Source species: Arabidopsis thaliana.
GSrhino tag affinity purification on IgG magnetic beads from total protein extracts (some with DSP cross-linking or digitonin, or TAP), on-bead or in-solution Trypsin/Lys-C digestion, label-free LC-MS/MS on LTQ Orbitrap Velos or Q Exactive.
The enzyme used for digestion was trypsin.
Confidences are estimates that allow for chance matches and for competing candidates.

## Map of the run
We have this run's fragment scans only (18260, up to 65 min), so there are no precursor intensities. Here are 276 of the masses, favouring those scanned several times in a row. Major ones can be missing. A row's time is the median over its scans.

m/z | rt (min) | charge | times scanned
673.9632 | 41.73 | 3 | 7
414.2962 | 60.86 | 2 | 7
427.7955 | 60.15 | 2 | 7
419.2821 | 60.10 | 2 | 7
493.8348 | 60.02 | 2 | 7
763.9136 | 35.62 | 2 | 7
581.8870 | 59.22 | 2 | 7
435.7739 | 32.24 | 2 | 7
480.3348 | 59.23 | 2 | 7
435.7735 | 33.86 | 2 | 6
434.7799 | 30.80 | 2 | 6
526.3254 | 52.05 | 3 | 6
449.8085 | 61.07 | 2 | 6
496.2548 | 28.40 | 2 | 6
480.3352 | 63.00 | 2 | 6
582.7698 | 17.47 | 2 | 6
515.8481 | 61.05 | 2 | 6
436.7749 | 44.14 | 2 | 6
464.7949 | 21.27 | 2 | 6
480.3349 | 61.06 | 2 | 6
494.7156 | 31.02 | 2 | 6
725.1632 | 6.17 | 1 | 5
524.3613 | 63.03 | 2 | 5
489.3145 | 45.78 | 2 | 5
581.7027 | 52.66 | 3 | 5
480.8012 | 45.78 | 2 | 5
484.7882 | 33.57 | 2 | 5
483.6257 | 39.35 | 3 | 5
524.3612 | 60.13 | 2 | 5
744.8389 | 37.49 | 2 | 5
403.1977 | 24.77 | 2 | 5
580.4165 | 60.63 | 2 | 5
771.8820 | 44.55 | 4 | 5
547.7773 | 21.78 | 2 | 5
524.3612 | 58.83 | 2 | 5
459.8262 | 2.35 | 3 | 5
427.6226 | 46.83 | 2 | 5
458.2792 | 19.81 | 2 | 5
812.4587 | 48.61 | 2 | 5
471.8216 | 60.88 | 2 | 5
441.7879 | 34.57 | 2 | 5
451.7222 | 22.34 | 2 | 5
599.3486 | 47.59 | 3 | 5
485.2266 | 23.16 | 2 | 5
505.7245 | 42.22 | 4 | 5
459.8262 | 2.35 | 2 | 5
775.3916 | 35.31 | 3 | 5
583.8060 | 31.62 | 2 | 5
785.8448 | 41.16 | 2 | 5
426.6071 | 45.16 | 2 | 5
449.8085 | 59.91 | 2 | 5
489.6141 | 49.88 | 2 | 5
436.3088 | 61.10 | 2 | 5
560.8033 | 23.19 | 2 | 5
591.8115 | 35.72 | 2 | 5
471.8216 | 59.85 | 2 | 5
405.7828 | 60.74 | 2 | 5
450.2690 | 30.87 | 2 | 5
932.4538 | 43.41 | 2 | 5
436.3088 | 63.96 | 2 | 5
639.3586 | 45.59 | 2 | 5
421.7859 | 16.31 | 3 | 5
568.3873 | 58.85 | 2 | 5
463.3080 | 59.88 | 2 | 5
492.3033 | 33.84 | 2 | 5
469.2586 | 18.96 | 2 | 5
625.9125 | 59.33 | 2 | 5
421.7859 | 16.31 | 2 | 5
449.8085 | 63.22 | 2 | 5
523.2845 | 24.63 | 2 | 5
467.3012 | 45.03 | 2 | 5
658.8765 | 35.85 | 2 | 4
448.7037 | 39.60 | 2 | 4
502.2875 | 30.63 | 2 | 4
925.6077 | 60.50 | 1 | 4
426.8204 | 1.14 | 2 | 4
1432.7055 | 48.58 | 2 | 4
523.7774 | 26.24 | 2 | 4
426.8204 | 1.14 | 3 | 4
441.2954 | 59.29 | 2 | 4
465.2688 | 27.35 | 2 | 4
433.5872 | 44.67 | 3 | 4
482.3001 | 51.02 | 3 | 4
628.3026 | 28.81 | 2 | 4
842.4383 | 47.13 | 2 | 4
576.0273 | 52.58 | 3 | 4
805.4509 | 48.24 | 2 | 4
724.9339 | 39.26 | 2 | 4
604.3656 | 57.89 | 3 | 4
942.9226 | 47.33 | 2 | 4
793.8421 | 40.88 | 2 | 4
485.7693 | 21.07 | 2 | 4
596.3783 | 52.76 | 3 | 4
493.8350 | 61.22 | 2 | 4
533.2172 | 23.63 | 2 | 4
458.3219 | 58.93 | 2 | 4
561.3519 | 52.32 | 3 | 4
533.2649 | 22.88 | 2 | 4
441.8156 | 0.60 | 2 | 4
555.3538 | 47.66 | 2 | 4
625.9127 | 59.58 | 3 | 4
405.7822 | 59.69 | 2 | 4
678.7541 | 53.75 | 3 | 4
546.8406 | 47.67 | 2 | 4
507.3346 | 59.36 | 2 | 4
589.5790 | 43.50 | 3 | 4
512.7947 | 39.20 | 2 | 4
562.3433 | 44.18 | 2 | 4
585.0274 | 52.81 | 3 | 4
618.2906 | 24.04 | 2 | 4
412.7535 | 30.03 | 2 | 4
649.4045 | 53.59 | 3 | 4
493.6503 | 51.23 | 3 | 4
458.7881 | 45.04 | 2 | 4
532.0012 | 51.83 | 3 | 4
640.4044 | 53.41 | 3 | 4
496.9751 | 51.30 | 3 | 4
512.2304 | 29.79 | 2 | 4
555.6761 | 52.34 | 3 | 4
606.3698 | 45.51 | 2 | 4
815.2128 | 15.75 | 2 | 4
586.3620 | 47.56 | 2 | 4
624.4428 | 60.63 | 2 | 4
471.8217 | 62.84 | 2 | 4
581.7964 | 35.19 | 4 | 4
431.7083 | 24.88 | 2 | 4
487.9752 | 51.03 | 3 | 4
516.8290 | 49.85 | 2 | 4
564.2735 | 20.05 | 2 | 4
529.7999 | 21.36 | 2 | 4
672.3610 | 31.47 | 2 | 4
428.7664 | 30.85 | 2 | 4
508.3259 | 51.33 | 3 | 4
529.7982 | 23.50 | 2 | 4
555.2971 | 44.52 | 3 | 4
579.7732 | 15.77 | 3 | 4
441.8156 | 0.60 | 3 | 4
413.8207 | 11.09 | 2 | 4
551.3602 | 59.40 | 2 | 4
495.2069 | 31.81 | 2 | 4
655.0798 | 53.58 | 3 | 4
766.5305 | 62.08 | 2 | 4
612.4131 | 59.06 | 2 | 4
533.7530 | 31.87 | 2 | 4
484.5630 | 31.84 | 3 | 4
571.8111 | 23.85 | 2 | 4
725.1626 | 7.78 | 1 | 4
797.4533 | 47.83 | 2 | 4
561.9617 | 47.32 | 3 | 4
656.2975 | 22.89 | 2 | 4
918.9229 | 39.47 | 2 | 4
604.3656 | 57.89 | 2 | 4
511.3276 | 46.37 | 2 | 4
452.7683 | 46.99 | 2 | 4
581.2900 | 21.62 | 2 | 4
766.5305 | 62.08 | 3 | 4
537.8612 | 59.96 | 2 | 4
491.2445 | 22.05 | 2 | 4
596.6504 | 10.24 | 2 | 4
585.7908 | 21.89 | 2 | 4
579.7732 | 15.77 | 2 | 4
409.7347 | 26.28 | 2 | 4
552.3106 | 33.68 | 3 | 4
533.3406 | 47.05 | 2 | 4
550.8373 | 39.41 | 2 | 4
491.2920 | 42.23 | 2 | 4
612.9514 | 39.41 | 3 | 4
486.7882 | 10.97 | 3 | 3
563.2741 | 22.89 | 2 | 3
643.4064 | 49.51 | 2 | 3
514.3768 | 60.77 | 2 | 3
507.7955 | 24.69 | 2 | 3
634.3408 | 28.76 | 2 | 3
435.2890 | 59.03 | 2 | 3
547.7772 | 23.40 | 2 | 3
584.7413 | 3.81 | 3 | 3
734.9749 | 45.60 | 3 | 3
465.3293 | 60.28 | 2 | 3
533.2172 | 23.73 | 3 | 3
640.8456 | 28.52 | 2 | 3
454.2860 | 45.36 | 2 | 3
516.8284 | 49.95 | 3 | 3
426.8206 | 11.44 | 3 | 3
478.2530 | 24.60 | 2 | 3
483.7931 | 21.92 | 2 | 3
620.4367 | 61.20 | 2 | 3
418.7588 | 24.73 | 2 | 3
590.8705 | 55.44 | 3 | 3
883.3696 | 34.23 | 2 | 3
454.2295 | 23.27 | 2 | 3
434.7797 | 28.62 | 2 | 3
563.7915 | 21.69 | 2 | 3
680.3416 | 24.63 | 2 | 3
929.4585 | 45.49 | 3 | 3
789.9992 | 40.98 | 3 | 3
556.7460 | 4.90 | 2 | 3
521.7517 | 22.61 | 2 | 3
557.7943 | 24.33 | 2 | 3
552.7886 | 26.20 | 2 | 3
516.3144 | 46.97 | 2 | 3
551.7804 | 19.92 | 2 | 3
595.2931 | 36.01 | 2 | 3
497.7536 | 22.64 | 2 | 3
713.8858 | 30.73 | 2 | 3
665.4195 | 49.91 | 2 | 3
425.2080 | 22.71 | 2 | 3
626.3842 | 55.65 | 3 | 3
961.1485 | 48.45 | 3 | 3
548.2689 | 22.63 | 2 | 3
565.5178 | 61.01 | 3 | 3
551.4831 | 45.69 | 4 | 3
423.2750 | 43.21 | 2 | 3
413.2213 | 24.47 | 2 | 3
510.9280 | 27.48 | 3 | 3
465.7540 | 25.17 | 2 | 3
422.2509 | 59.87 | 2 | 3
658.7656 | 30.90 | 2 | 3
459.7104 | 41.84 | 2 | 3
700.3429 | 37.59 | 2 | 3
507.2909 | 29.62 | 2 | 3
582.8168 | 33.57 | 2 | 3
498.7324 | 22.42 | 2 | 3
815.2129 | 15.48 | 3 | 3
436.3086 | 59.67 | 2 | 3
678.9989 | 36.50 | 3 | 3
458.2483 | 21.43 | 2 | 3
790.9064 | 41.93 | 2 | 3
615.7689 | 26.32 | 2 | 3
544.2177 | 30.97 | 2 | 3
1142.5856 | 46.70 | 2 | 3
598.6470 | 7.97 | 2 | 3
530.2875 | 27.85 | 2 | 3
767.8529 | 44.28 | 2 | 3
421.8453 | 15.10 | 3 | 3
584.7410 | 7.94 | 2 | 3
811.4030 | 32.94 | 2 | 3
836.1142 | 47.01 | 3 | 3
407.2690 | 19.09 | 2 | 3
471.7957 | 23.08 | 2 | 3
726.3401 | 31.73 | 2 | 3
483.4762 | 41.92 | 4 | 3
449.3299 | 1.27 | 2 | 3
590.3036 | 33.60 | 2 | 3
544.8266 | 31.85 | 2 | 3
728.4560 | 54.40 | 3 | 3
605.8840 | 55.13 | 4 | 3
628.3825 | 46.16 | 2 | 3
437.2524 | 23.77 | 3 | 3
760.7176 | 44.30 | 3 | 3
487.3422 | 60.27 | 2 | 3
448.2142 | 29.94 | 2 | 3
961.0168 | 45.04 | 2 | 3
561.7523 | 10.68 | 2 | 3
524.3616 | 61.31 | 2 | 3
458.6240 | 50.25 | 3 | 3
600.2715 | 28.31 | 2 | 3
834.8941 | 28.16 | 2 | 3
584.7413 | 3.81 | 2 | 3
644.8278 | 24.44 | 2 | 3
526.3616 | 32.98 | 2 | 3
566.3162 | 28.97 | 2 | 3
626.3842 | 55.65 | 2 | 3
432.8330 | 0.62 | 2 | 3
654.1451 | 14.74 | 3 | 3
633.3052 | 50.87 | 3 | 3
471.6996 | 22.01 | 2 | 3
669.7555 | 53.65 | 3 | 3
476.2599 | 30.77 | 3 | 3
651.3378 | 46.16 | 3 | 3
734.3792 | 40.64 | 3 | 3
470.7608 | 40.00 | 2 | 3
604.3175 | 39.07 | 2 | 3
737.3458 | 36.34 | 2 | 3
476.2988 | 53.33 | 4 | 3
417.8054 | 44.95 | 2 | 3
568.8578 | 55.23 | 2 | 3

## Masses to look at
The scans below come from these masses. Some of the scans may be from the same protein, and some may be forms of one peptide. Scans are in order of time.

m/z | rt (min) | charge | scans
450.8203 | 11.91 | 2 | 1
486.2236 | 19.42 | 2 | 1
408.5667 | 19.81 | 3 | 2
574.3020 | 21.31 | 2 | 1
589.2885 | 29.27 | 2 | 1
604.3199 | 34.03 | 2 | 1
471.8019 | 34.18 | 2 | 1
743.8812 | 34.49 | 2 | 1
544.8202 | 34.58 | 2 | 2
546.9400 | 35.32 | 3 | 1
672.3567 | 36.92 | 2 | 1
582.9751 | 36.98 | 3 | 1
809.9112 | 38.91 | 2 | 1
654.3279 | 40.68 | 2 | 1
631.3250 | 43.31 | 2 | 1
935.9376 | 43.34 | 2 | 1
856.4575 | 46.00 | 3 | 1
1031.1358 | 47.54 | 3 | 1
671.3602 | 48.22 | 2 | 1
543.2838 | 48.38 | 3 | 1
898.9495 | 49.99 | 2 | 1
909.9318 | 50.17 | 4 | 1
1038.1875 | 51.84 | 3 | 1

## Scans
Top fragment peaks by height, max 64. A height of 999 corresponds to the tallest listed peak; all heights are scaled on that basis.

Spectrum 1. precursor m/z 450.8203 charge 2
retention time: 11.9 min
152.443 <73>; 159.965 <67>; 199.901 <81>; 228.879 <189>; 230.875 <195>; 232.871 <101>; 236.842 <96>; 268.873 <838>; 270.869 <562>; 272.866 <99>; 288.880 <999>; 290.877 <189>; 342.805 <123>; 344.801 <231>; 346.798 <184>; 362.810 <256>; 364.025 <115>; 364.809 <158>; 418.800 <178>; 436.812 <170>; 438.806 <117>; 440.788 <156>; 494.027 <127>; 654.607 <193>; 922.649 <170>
Assignments: none
Best candidate: unassigned

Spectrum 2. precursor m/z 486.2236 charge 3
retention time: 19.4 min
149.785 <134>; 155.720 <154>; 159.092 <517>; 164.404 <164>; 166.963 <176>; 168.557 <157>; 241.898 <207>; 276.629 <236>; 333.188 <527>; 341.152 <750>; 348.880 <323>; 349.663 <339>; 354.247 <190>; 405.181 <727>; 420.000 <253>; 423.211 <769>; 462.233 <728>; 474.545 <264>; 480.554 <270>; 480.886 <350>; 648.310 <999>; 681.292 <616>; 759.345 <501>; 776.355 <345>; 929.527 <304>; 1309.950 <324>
Assignments: 333.188 (y3 +GTR), 462.233 (y4 +E), 648.310 (y5 +W), 776.355 (y6 +Q), 423.211 (b3 +REH), 276.629 (b4^2 +E), 681.292 (b5 +E), 341.152 (b5^2), 405.181 (b6^2 +Q), 759.345 (y6-NH3), 480.554 (precursor-NH3^3), 159.092 (imm(W)), 480.886 (precursor-NH3^3 13C)
Best candidate: REHEEQWEGTR - near certain, 99%
Protein: Chaperone DnaJ-domain superfamily protein (At5g22080, Q9C580)

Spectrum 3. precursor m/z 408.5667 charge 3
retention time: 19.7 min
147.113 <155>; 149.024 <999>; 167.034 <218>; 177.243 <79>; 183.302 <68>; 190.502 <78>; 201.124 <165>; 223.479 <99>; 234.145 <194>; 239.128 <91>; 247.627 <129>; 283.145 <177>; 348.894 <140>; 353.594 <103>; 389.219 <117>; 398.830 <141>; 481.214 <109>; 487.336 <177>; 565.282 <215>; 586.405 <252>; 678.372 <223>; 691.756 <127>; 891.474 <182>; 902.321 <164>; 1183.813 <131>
Assignments: 147.113 (y1 +K), 234.145 (y2 +S), 565.282 (b5), 283.145 (b5^2), 678.372 (b6 +I), 389.219 (b7^2 +V), 891.474 (b8 +N)
Best candidate: AHRAEIVNVSK - near certain, 99%
Protein: Mutator-like transposase-like protein (Q9LRQ5)

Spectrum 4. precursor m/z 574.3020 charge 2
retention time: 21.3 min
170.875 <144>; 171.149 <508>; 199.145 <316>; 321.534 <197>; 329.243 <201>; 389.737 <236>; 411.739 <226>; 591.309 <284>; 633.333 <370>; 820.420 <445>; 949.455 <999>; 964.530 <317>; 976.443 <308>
Assignments: 591.309 (y5), 820.420 (y7 +TQ), 949.455 (y8 +E), 199.145 (b2 +VV), 171.149 (a2)
Best candidate: VVETQSSLER - likely, 80%
Protein: Nuclear pore complex protein NUP62 (NUP62, Q8L7F7), if the peptide is right

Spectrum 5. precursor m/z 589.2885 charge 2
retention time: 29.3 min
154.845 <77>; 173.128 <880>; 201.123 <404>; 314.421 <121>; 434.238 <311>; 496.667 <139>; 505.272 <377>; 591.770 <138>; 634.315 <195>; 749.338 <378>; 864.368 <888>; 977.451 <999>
Assignments: 434.238 (y4), 505.272 (y5 +A), 634.315 (y6 +E), 749.338 (y7 +D), 864.368 (y8 +D), 977.451 (y9 +L), 201.123 (b2 +SL), 173.128 (a2)
Best candidate: SLLDDEAASTR - near certain, 99%
Protein: Nuclear pore complex protein NUP62 (NUP62, Q8L7F7)

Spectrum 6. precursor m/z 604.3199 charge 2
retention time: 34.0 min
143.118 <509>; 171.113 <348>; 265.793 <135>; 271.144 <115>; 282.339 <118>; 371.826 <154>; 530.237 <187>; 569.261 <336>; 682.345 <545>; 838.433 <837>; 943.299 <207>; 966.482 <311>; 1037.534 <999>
Assignments: 569.261 (y5), 682.345 (y6 +L), 838.433 (y8 +GV), 966.482 (y10 +GA), 1037.534 (y11 +A), 171.113 (b2 +AV), 143.118 (a2)
Best candidate: AVAGAGVLSGYDK - very likely, 90%
Protein: ADP,ATP carrier protein 1, mitochondrial (AAC1, P31167)

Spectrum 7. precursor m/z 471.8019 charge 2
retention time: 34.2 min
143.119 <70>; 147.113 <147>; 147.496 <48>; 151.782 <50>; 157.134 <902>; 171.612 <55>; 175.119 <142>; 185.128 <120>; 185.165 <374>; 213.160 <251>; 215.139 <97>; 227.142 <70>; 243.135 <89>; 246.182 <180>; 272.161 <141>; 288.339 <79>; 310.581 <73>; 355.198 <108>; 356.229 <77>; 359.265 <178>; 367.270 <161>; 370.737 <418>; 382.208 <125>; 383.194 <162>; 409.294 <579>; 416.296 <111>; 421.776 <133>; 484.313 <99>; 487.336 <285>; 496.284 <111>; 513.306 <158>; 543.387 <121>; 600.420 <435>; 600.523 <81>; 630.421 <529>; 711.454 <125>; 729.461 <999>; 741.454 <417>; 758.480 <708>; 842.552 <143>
Assignments: 147.113 (y1 +K), 246.182 (y2 +V), 359.265 (y3 +L), 543.387 (y5 +AL), 630.421 (y6 +S), 758.480 (y7 +Q), 185.128 (b2 +AI), 741.454 (y7-NH3), 370.737 (y7-H2O^2), 382.208 (b4-H2O), 383.194 (b4-NH3), 157.134 (a2), 272.161 (SAL internal)
Best candidate: AIQSALLVK - near certain, 99%
Protein: AP-3 complex subunit delta (DELTA-ADR, Q9C744)
Further peaks fit a co-eluting peptide: VLELALKR, charge 2, m/z 471.31; its peaks: 175.119 (y1), 213.160 (b2), 416.296 (y3), 487.336 (y4), 600.420 (y5), 729.461 (y6), 842.552 (y7)

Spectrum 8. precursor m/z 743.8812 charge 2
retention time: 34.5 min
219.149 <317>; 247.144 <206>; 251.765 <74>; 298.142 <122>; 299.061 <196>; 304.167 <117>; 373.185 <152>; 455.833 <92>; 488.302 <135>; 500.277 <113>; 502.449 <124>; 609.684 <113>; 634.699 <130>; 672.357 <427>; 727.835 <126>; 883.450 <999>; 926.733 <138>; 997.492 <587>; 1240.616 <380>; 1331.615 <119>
Assignments: 672.357 (y6), 883.450 (y8 +PN), 997.492 (y9 +N), 1240.616 (y12 +GSV), 247.144 (b2 +VF), 304.167 (b3 +G), 373.185 (b4-H2O), 219.149 (a2), 298.142 (PAE internal)
Best candidate: VFGSVNPNPAEVEK - very likely, 90%
Protein: Protein EMSY-LIKE 3 (EML3, F4K2F0)

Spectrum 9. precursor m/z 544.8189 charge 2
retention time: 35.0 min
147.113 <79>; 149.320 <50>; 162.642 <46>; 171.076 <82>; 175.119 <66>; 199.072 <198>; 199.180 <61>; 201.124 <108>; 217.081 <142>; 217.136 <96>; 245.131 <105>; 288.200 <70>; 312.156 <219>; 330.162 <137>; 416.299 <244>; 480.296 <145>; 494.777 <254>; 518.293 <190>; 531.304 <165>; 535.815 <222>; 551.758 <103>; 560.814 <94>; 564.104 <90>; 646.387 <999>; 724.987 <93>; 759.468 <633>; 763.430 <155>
Assignments: 147.113 (y1 +K), 416.299 (y3 +LR), 646.387 (y5 +TE), 759.468 (y6 +I), 480.296 (y8^2 +SL), 217.081 (b2 +ES), 330.162 (b3 +L), 199.072 (b2-H2O), 312.156 (b3-H2O), 535.815 (precursor-H2O^2), 201.124 (SL internal)
Best candidate: ESLITELRK - near certain, 99%
Protein: Protein EMSY-LIKE 3 (EML3, F4K2F0) (or a close relative)

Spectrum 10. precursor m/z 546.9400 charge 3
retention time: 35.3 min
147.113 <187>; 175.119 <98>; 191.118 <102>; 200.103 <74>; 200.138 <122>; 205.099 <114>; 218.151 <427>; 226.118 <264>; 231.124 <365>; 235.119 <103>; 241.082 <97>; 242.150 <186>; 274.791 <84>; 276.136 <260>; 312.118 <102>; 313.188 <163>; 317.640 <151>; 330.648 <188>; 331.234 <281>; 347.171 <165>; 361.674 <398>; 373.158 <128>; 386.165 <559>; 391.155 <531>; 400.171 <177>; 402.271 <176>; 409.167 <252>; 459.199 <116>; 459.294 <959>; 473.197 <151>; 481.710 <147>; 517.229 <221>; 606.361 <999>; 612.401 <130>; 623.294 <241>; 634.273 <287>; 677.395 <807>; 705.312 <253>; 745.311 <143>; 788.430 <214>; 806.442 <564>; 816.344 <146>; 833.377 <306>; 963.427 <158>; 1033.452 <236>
Assignments: 147.113 (y1 +K), 218.151 (y2 +A), 331.234 (y3 +L), 402.271 (y4 +A), 459.294 (y5 +G), 606.361 (y6 +F), 677.395 (y7 +A), 806.442 (y8 +E), 409.167 (b3 +C(+39.99)KH), 634.273 (b5 +PQ), 317.640 (b5^2), 705.312 (b6 +A), 833.377 (b7 +Q), 481.710 (b8^2 +E), 1033.452 (b9 +A), 517.229 (b9^2), 200.138 (y2-H2O), 788.430 (y8-H2O), 391.155 (b3-H2O), 816.344 (b7-NH3), 473.197 (b8-NH3^2), 200.103 (QA internal), 205.099 (FG internal), 226.118 (PQ internal), 235.119 (HP internal), 242.150 (GAL internal), 276.136 (AFG internal), 313.188 (GALA internal), 347.171 (AFGA internal)
Best candidate: C(+39.99)KHPQAQEAFGALAK - likely, 70%
Protein: Chaperone DnaJ-domain superfamily protein (At5g22080, Q9C580), if the peptide is right

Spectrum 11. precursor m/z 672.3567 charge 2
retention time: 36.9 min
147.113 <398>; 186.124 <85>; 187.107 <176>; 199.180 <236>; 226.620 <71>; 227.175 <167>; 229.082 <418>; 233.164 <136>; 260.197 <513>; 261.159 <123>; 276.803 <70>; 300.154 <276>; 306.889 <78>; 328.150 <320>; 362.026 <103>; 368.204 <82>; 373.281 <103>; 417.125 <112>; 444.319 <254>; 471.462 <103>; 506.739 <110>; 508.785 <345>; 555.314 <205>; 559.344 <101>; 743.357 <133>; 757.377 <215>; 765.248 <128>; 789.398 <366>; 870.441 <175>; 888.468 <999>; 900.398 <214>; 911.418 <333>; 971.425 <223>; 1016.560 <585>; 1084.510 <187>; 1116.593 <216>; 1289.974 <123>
Assignments: 147.113 (y1 +K), 260.197 (y2 +L), 373.281 (y3 +I), 444.319 (y4 +A), 559.344 (y5 +D), 789.398 (y7 +DD), 888.468 (y8 +V), 1016.560 (y9 +K), 508.785 (y9^2), 229.082 (b2 +(+42.01)-GE), 328.150 (b3 +V), 555.314 (b5 +KV), 900.398 (b8 +DDD), 971.425 (b9 +A), 1084.510 (b10 +I), 300.154 (a3), 199.180 (IL-CO internal), 227.175 (IL internal), 417.125 (DDDA internal)
Best candidate: (+42.01)-GEVKVDDDAILK - near certain, 99%
Protein: Chaperone DnaJ-domain superfamily protein (At5g22080, Q9C580)

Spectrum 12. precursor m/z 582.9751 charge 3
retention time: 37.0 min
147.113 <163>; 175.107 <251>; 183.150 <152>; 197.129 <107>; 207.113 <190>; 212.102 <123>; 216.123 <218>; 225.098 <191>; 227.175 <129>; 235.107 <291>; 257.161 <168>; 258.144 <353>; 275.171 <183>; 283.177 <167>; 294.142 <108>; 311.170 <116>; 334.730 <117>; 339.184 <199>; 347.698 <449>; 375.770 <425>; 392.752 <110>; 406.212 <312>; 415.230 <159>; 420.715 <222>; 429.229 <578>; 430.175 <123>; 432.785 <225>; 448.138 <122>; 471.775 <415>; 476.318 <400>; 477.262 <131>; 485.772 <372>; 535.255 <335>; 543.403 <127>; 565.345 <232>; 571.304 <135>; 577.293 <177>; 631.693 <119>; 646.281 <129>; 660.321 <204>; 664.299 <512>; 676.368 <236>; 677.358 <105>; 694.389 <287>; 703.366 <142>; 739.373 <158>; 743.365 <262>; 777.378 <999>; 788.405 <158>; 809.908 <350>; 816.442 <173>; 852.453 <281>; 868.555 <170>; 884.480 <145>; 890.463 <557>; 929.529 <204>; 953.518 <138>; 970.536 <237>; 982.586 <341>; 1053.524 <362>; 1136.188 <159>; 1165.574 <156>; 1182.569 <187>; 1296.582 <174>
Assignments: 147.113 (y1 +K), 275.171 (y2 +Q), 406.212 (y3 +M), 535.255 (y4 +E), 664.299 (y5 +E), 777.378 (y6 +I), 890.463 (y7 +L), 1053.524 (y8 +Y), 1182.569 (y9 +E), 660.321 (y10^2 +H), 809.908 (y13^2 +VLS), 565.345 (b5), 283.177 (b5^2), 694.389 (b6 +E), 347.698 (b6^2), 429.229 (b7^2 +Y), 970.536 (b8 +L), 485.772 (b8^2), 257.161 (y2-H2O), 258.144 (y2-NH3), 646.281 (y5-H2O), 677.358 (b6-NH3), 339.184 (b6-NH3^2), 420.715 (b7-NH3^2), 953.518 (b8-NH3), 477.262 (b8-NH3^2), 577.293 (precursor-NH3^3), 225.098 (SH internal), 227.175 (LI internal), 430.175 (HEY internal)
Best candidate: KVLSHEYLIEEMQK - near certain, 99%
Protein: Mutator-like transposase-like protein (Q9LRQ5)

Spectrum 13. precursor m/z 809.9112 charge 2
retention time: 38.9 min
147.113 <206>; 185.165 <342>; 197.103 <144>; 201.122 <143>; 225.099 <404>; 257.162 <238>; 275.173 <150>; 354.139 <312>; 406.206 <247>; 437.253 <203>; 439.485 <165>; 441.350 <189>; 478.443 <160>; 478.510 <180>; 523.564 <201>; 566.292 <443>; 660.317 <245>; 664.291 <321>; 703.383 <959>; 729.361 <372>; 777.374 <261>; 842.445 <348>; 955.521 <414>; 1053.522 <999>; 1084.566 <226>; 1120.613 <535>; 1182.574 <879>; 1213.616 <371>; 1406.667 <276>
Compared with scan 12, this peptide measures about 128.10 Da lighter. The peaks in common include scan 12's y1, y2, y3, y5, y6, y8, y9 and y10^2. Moved by the same mass: that scan's b5 to 437.253 (b4 here), b6 to 566.292 (b5 here), b8 to 842.445 (b7 here).
Assignments: 147.113 (y1 +K), 275.173 (y2 +Q), 406.206 (y3 +M), 664.291 (y5 +EE), 777.374 (y6 +I), 1053.522 (y8 +YL), 1182.574 (y9 +E), 660.317 (y10^2 +H), 1406.667 (y11 +S), 437.253 (b4), 566.292 (b5 +E), 729.361 (b6 +Y), 842.445 (b7 +L), 955.521 (b8 +I), 1084.566 (b9 +E), 1213.616 (b10 +E), 257.162 (y2-H2O), 185.165 (a2), 197.103 (SH-CO internal), 201.122 (LS internal), 225.099 (SH internal), 354.139 (SHE internal)
Best candidate: VLSHEYLIEEMQK - near certain, 99%
Protein: Mutator-like transposase-like protein (Q9LRQ5)

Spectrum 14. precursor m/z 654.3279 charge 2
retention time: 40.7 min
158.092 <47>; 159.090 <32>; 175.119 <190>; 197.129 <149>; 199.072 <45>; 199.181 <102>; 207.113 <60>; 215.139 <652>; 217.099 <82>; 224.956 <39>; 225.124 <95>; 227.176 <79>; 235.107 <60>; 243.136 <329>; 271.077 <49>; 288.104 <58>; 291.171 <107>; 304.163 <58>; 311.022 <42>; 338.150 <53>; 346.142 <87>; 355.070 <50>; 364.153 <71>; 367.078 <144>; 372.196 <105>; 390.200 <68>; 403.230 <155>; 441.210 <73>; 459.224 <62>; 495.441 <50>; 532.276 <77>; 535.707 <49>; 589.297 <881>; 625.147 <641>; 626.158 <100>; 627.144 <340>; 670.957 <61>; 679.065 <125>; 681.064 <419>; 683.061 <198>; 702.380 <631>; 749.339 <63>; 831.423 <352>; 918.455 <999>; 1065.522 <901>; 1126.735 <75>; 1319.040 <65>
Assignments: 175.119 (y1 +R), 304.163 (y2 +E), 403.230 (y3 +V), 532.276 (y4 +E), 589.297 (y5 +G), 702.380 (y6 +I), 831.423 (y7 +E), 918.455 (y8 +S), 1065.522 (y9 +F), 243.136 (b2 +EL), 390.200 (b3 +F), 158.092 (y1-NH3), 225.124 (b2-H2O), 372.196 (b3-H2O), 459.224 (b4-H2O), 215.139 (a2), 207.113 (FS-CO internal), 217.099 (FS-H2O internal), 235.107 (FS internal), 346.142 (FSE-H2O internal), 364.153 (FSE internal)
Best candidate: ELFSEIGEVER - near certain, 99%
Protein: THO complex subunit 4D (ALY4, Q6NQ72)

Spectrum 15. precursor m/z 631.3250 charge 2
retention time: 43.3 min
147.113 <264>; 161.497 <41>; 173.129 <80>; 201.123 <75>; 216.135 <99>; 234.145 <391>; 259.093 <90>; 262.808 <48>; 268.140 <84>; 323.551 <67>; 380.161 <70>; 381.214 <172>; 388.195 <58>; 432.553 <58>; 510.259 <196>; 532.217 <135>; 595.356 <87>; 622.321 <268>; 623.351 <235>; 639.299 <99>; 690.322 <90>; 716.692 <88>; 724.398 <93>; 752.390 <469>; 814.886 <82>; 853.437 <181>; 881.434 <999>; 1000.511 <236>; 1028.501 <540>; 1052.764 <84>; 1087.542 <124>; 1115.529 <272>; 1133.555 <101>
Assignments: 147.113 (y1 +K), 234.145 (y2 +S), 381.214 (y3 +F), 639.299 (y5 +EE), 268.140 (b2 +(-17.03)-QR), 510.259 (b4 +EL), 623.351 (b5 +L), 752.390 (b6 +E), 881.434 (b7 +E), 1028.501 (b8 +F), 1115.529 (b9 +S), 216.135 (y2-H2O), 380.161 (b3-NH3), 595.356 (a5), 724.398 (a6), 853.437 (a7), 1000.511 (a8), 1087.542 (a9), 622.321 (precursor-H2O^2), 259.093 (EE internal)
Best candidate: (-17.03)-QRELLEEFSK - near certain, 99%
Protein: Chaperone protein dnaJ GFA2, mitochondrial (GFA2, Q8GWW8)

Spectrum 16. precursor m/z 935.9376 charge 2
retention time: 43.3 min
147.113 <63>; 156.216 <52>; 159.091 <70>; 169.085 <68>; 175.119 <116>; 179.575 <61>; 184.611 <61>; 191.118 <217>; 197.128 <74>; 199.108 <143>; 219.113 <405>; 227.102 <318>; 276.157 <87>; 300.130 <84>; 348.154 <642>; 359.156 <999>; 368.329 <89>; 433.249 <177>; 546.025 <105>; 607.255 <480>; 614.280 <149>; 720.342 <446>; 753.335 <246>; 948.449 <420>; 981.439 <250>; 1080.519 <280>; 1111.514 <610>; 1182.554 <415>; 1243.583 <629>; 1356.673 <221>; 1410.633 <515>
Assignments: 147.113 (y1 +K), 276.157 (y2 +E), 607.255 (y5 +SDE), 720.342 (y6 +L), 948.449 (y8 +EV), 1111.514 (y9 +Y), 1182.554 (y10 +A), 1410.633 (y12 +NN), 219.113 (b2 +FA), 348.154 (b3 +E), 191.118 (a2), 300.130 (NNA internal)
Best candidate: FAEINNAYEVLSDEEK - near certain, 99%
Protein: DnaJ protein ERDJ3B (ERDJ3B, Q9LZK5)

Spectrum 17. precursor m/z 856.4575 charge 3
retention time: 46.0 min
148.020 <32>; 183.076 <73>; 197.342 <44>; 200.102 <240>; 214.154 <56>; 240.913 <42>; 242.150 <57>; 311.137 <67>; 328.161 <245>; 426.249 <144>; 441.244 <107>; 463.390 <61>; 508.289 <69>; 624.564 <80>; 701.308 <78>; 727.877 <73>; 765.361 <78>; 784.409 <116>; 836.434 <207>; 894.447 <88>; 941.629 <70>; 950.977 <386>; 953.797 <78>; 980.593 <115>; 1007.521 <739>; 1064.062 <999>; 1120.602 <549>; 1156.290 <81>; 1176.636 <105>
Assignments: 426.249 (y4), 980.593 (y9), 836.434 (y14^2), 950.977 (y16^2 +ND), 1007.521 (y17^2 +L), 1064.062 (y18^2 +L), 1120.602 (y19^2 +L), 200.102 (b2 +AQ), 328.161 (b3 +Q), 441.244 (b4 +L), 508.289 (y5-NH3), 183.076 (b2-NH3), 311.137 (b3-NH3), 214.154 (QL-CO internal), 242.150 (QL internal)
Best candidate: AQQLLLNDQERDYILTQVHAAK - very likely, 90%
Protein: Chaperone DnaJ-domain superfamily protein (At5g22080, Q9C580)

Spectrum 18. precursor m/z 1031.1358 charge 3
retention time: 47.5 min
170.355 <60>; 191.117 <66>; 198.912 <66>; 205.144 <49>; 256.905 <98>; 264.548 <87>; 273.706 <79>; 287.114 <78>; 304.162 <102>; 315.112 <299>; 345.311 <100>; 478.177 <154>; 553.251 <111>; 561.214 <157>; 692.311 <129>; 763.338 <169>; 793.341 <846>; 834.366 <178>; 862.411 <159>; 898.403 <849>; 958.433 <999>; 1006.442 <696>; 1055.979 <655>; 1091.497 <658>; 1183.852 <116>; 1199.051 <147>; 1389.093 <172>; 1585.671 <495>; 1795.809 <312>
Assignments: 304.162 (y2 +ER), 834.366 (y6), 1585.671 (y12), 793.341 (y12^2), 1795.809 (y14 +PL), 898.403 (y14^2), 1006.442 (y16^2 +SE), 1055.979 (y17^2 +V), 1091.497 (y18^2 +A), 958.433 (y24^3), 191.117 (a2), 315.112 (PGC(+57.02) internal), 478.177 (PGC(+57.02)Y internal), 692.311 (PGC(+57.02)YTL internal)
Best candidate: FAPGC(+57.02)YTLAVSEPLPEEMQHLC(+57.02)QEER - very likely, 90%
Protein: Transcription elongation factor SPT4 homolog 2 (At5g63670, Q94C60)

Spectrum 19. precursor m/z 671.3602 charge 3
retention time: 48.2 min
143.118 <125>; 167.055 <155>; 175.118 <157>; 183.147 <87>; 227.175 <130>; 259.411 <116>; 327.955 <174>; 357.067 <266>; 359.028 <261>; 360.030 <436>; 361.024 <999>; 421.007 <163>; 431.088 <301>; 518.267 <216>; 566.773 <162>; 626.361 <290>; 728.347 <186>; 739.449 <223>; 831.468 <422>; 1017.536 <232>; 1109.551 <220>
Assignments: 518.267 (y4), 831.468 (y7 +SLL), 1109.551 (y9 +DY), 626.361 (b5), 739.449 (b6 +L), 1017.536 (b8 +YD)
Best candidate: LNRIELYDYSLLFSHK selected as M+1 - very likely, 90%
Protein: hypothetical protein (At4g37660, A0A7G2F6S5)

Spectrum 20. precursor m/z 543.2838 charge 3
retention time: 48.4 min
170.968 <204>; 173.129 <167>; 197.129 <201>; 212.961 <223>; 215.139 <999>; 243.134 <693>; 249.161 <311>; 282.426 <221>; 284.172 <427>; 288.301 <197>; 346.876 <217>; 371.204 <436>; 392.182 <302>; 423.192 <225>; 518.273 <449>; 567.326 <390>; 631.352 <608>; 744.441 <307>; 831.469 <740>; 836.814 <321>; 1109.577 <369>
Assignments: 284.172 (y2 +HK), 371.204 (y3 +S), 518.273 (y4 +F), 631.352 (y5 +L), 744.441 (y6 +L), 831.469 (y7 +S), 243.134 (b2 +IE), 215.139 (a2), 392.182 (LYD internal)
Best candidate: IELYDYSLLFSHK - near certain, 99%
Protein: hypothetical protein (At4g37660, A0A7G2F6S5)

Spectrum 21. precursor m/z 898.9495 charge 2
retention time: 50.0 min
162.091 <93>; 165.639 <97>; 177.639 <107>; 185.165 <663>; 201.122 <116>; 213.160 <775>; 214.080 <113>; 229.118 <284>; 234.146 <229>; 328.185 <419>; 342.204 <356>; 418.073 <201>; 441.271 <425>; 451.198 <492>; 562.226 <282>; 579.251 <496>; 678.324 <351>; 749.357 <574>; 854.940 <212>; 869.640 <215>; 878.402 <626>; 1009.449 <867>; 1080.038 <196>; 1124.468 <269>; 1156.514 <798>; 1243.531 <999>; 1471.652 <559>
Assignments: 234.146 (y2 +SK), 451.198 (y4 +GC(+57.02)), 579.251 (y5 +Q), 678.324 (y6 +V), 749.357 (y7 +A), 878.402 (y8 +E), 1009.449 (y9 +M), 1156.514 (y10 +F), 1243.531 (y11 +S), 1471.652 (y13 +DL), 213.160 (b2 +VL), 441.271 (b4 +LD), 562.226 (y5-NH3), 185.165 (a2), 201.122 (LS internal), 229.118 (LD internal), 342.204 (LLD internal)
Best candidate: VLLDLSFMEAVQGC(+57.02)SK - near certain, 99%
Protein: Chaperone protein dnaJ GFA2, mitochondrial (GFA2, Q8GWW8)

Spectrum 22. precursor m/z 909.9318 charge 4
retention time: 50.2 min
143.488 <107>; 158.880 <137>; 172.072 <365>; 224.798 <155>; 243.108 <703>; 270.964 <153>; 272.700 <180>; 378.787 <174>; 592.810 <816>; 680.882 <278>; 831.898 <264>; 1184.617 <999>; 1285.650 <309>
Assignments: 1184.617 (y10), 592.810 (y10^2), 1285.650 (y11 +T), 172.072 (b2 +GN), 243.108 (b3 +A)
Best candidate: GNAAFSSGDFDSAVNHFTDAINLTPTNHVLFSNR - toss-up, 60%
Protein: Hsp70-Hsp90 organizing protein 2 (HOP2, Q5XEP2) (or a close relative), if the peptide is right

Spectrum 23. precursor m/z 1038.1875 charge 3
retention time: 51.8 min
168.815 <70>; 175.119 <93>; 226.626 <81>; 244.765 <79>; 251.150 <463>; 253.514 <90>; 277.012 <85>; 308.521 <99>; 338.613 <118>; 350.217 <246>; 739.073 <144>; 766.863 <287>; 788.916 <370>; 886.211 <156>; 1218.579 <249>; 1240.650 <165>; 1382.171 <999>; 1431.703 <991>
Assignments: 175.119 (y1 +R), 788.916 (y13^2), 1382.171 (y24^2), 1431.703 (y25^2 +V), 251.150 (b2 +LH), 350.217 (b3 +V)
Best candidate: LHVTNLDQGVTNEDIRELFSEIGEVER - toss-up, 60%
Protein: THO complex subunit 4D (ALY4, Q6NQ72), if the peptide is right

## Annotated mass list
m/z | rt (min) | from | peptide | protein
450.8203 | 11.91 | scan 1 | not assigned | -
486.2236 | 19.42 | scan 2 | REHEEQWEGTR | Chaperone DnaJ-domain superfamily protein (Q9C580)
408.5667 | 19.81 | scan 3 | AHRAEIVNVSK | Mutator-like transposase-like protein (Q9LRQ5)
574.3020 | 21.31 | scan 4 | VVETQSSLER (uncertain) | NUP62, if the peptide is right
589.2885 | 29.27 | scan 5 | SLLDDEAASTR | NUP62
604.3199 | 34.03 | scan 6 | AVAGAGVLSGYDK | AAC1
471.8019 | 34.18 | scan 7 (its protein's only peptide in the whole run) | AIQSALLVK | DELTA-ADR (rests on one peptide)
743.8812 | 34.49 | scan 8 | VFGSVNPNPAEVEK | EML3
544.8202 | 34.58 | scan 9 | ESLITELRK | EML3 (or a close relative)
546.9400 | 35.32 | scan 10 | C(+39.99)KHPQAQEAFGALAK (uncertain) | Chaperone DnaJ-domain superfamily protein (Q9C580), if the peptide is right
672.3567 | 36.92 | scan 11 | (+42.01)-GEVKVDDDAILK | Chaperone DnaJ-domain superfamily protein (Q9C580)
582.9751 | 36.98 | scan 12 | KVLSHEYLIEEMQK | Mutator-like transposase-like protein (Q9LRQ5)
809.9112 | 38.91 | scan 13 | VLSHEYLIEEMQK | Mutator-like transposase-like protein (Q9LRQ5)
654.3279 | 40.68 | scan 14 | ELFSEIGEVER | ALY4
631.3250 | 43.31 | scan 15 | (-17.03)-QRELLEEFSK | GFA2
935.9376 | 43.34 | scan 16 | FAEINNAYEVLSDEEK | ERDJ3B
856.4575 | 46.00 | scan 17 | AQQLLLNDQERDYILTQVHAAK | Chaperone DnaJ-domain superfamily protein (Q9C580)
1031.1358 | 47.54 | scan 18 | FAPGC(+57.02)YTLAVSEPLPEEMQHLC(+57.02)QEER | At5g63670
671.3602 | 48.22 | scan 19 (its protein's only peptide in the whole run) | LNRIELYDYSLLFSHK selected as M+1 | hypothetical protein (A0A7G2F6S5) (rests on one peptide)
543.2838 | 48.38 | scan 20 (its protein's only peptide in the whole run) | IELYDYSLLFSHK | hypothetical protein (A0A7G2F6S5) (rests on one peptide)
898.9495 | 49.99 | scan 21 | VLLDLSFMEAVQGC(+57.02)SK | GFA2
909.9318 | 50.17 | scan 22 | GNAAFSSGDFDSAVNHFTDAINLTPTNHVLFSNR (uncertain) | HOP2 (or a close relative), if the peptide is right
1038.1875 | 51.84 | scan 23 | LHVTNLDQGVTNEDIRELFSEIGEVER (uncertain) | ALY4, if the peptide is right

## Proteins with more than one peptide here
- Scans 2, 11 and 17: 3 peptides of Chaperone DnaJ-domain superfamily protein (At5g22080, Q9C580). These scans cover residues 2-13, 85-106 and 192-202 of its 246 residues. Scan 10 may belong here too.
- Scans 3, 12 and 13: 3 peptides of Mutator-like transposase-like protein (Q9LRQ5). These scans cover residues 94-107 and 111-121 of its 132 residues.
- Scans 8 and 9: 2 peptides of Protein EMSY-LIKE 3 (EML3, F4K2F0). These scans cover residues 81-89 and 354-367 of its 397 residues. 1 of the peptides could also come from a close relative.
- Scans 15 and 21: 2 peptides of Chaperone protein dnaJ GFA2, mitochondrial (GFA2, Q8GWW8). These scans cover residues 213-228 and 431-440 of its 456 residues.
- Scans 19 and 20: 2 peptides of hypothetical protein (At4g37660, A0A7G2F6S5). These scans cover residues 52-67 of its 167 residues.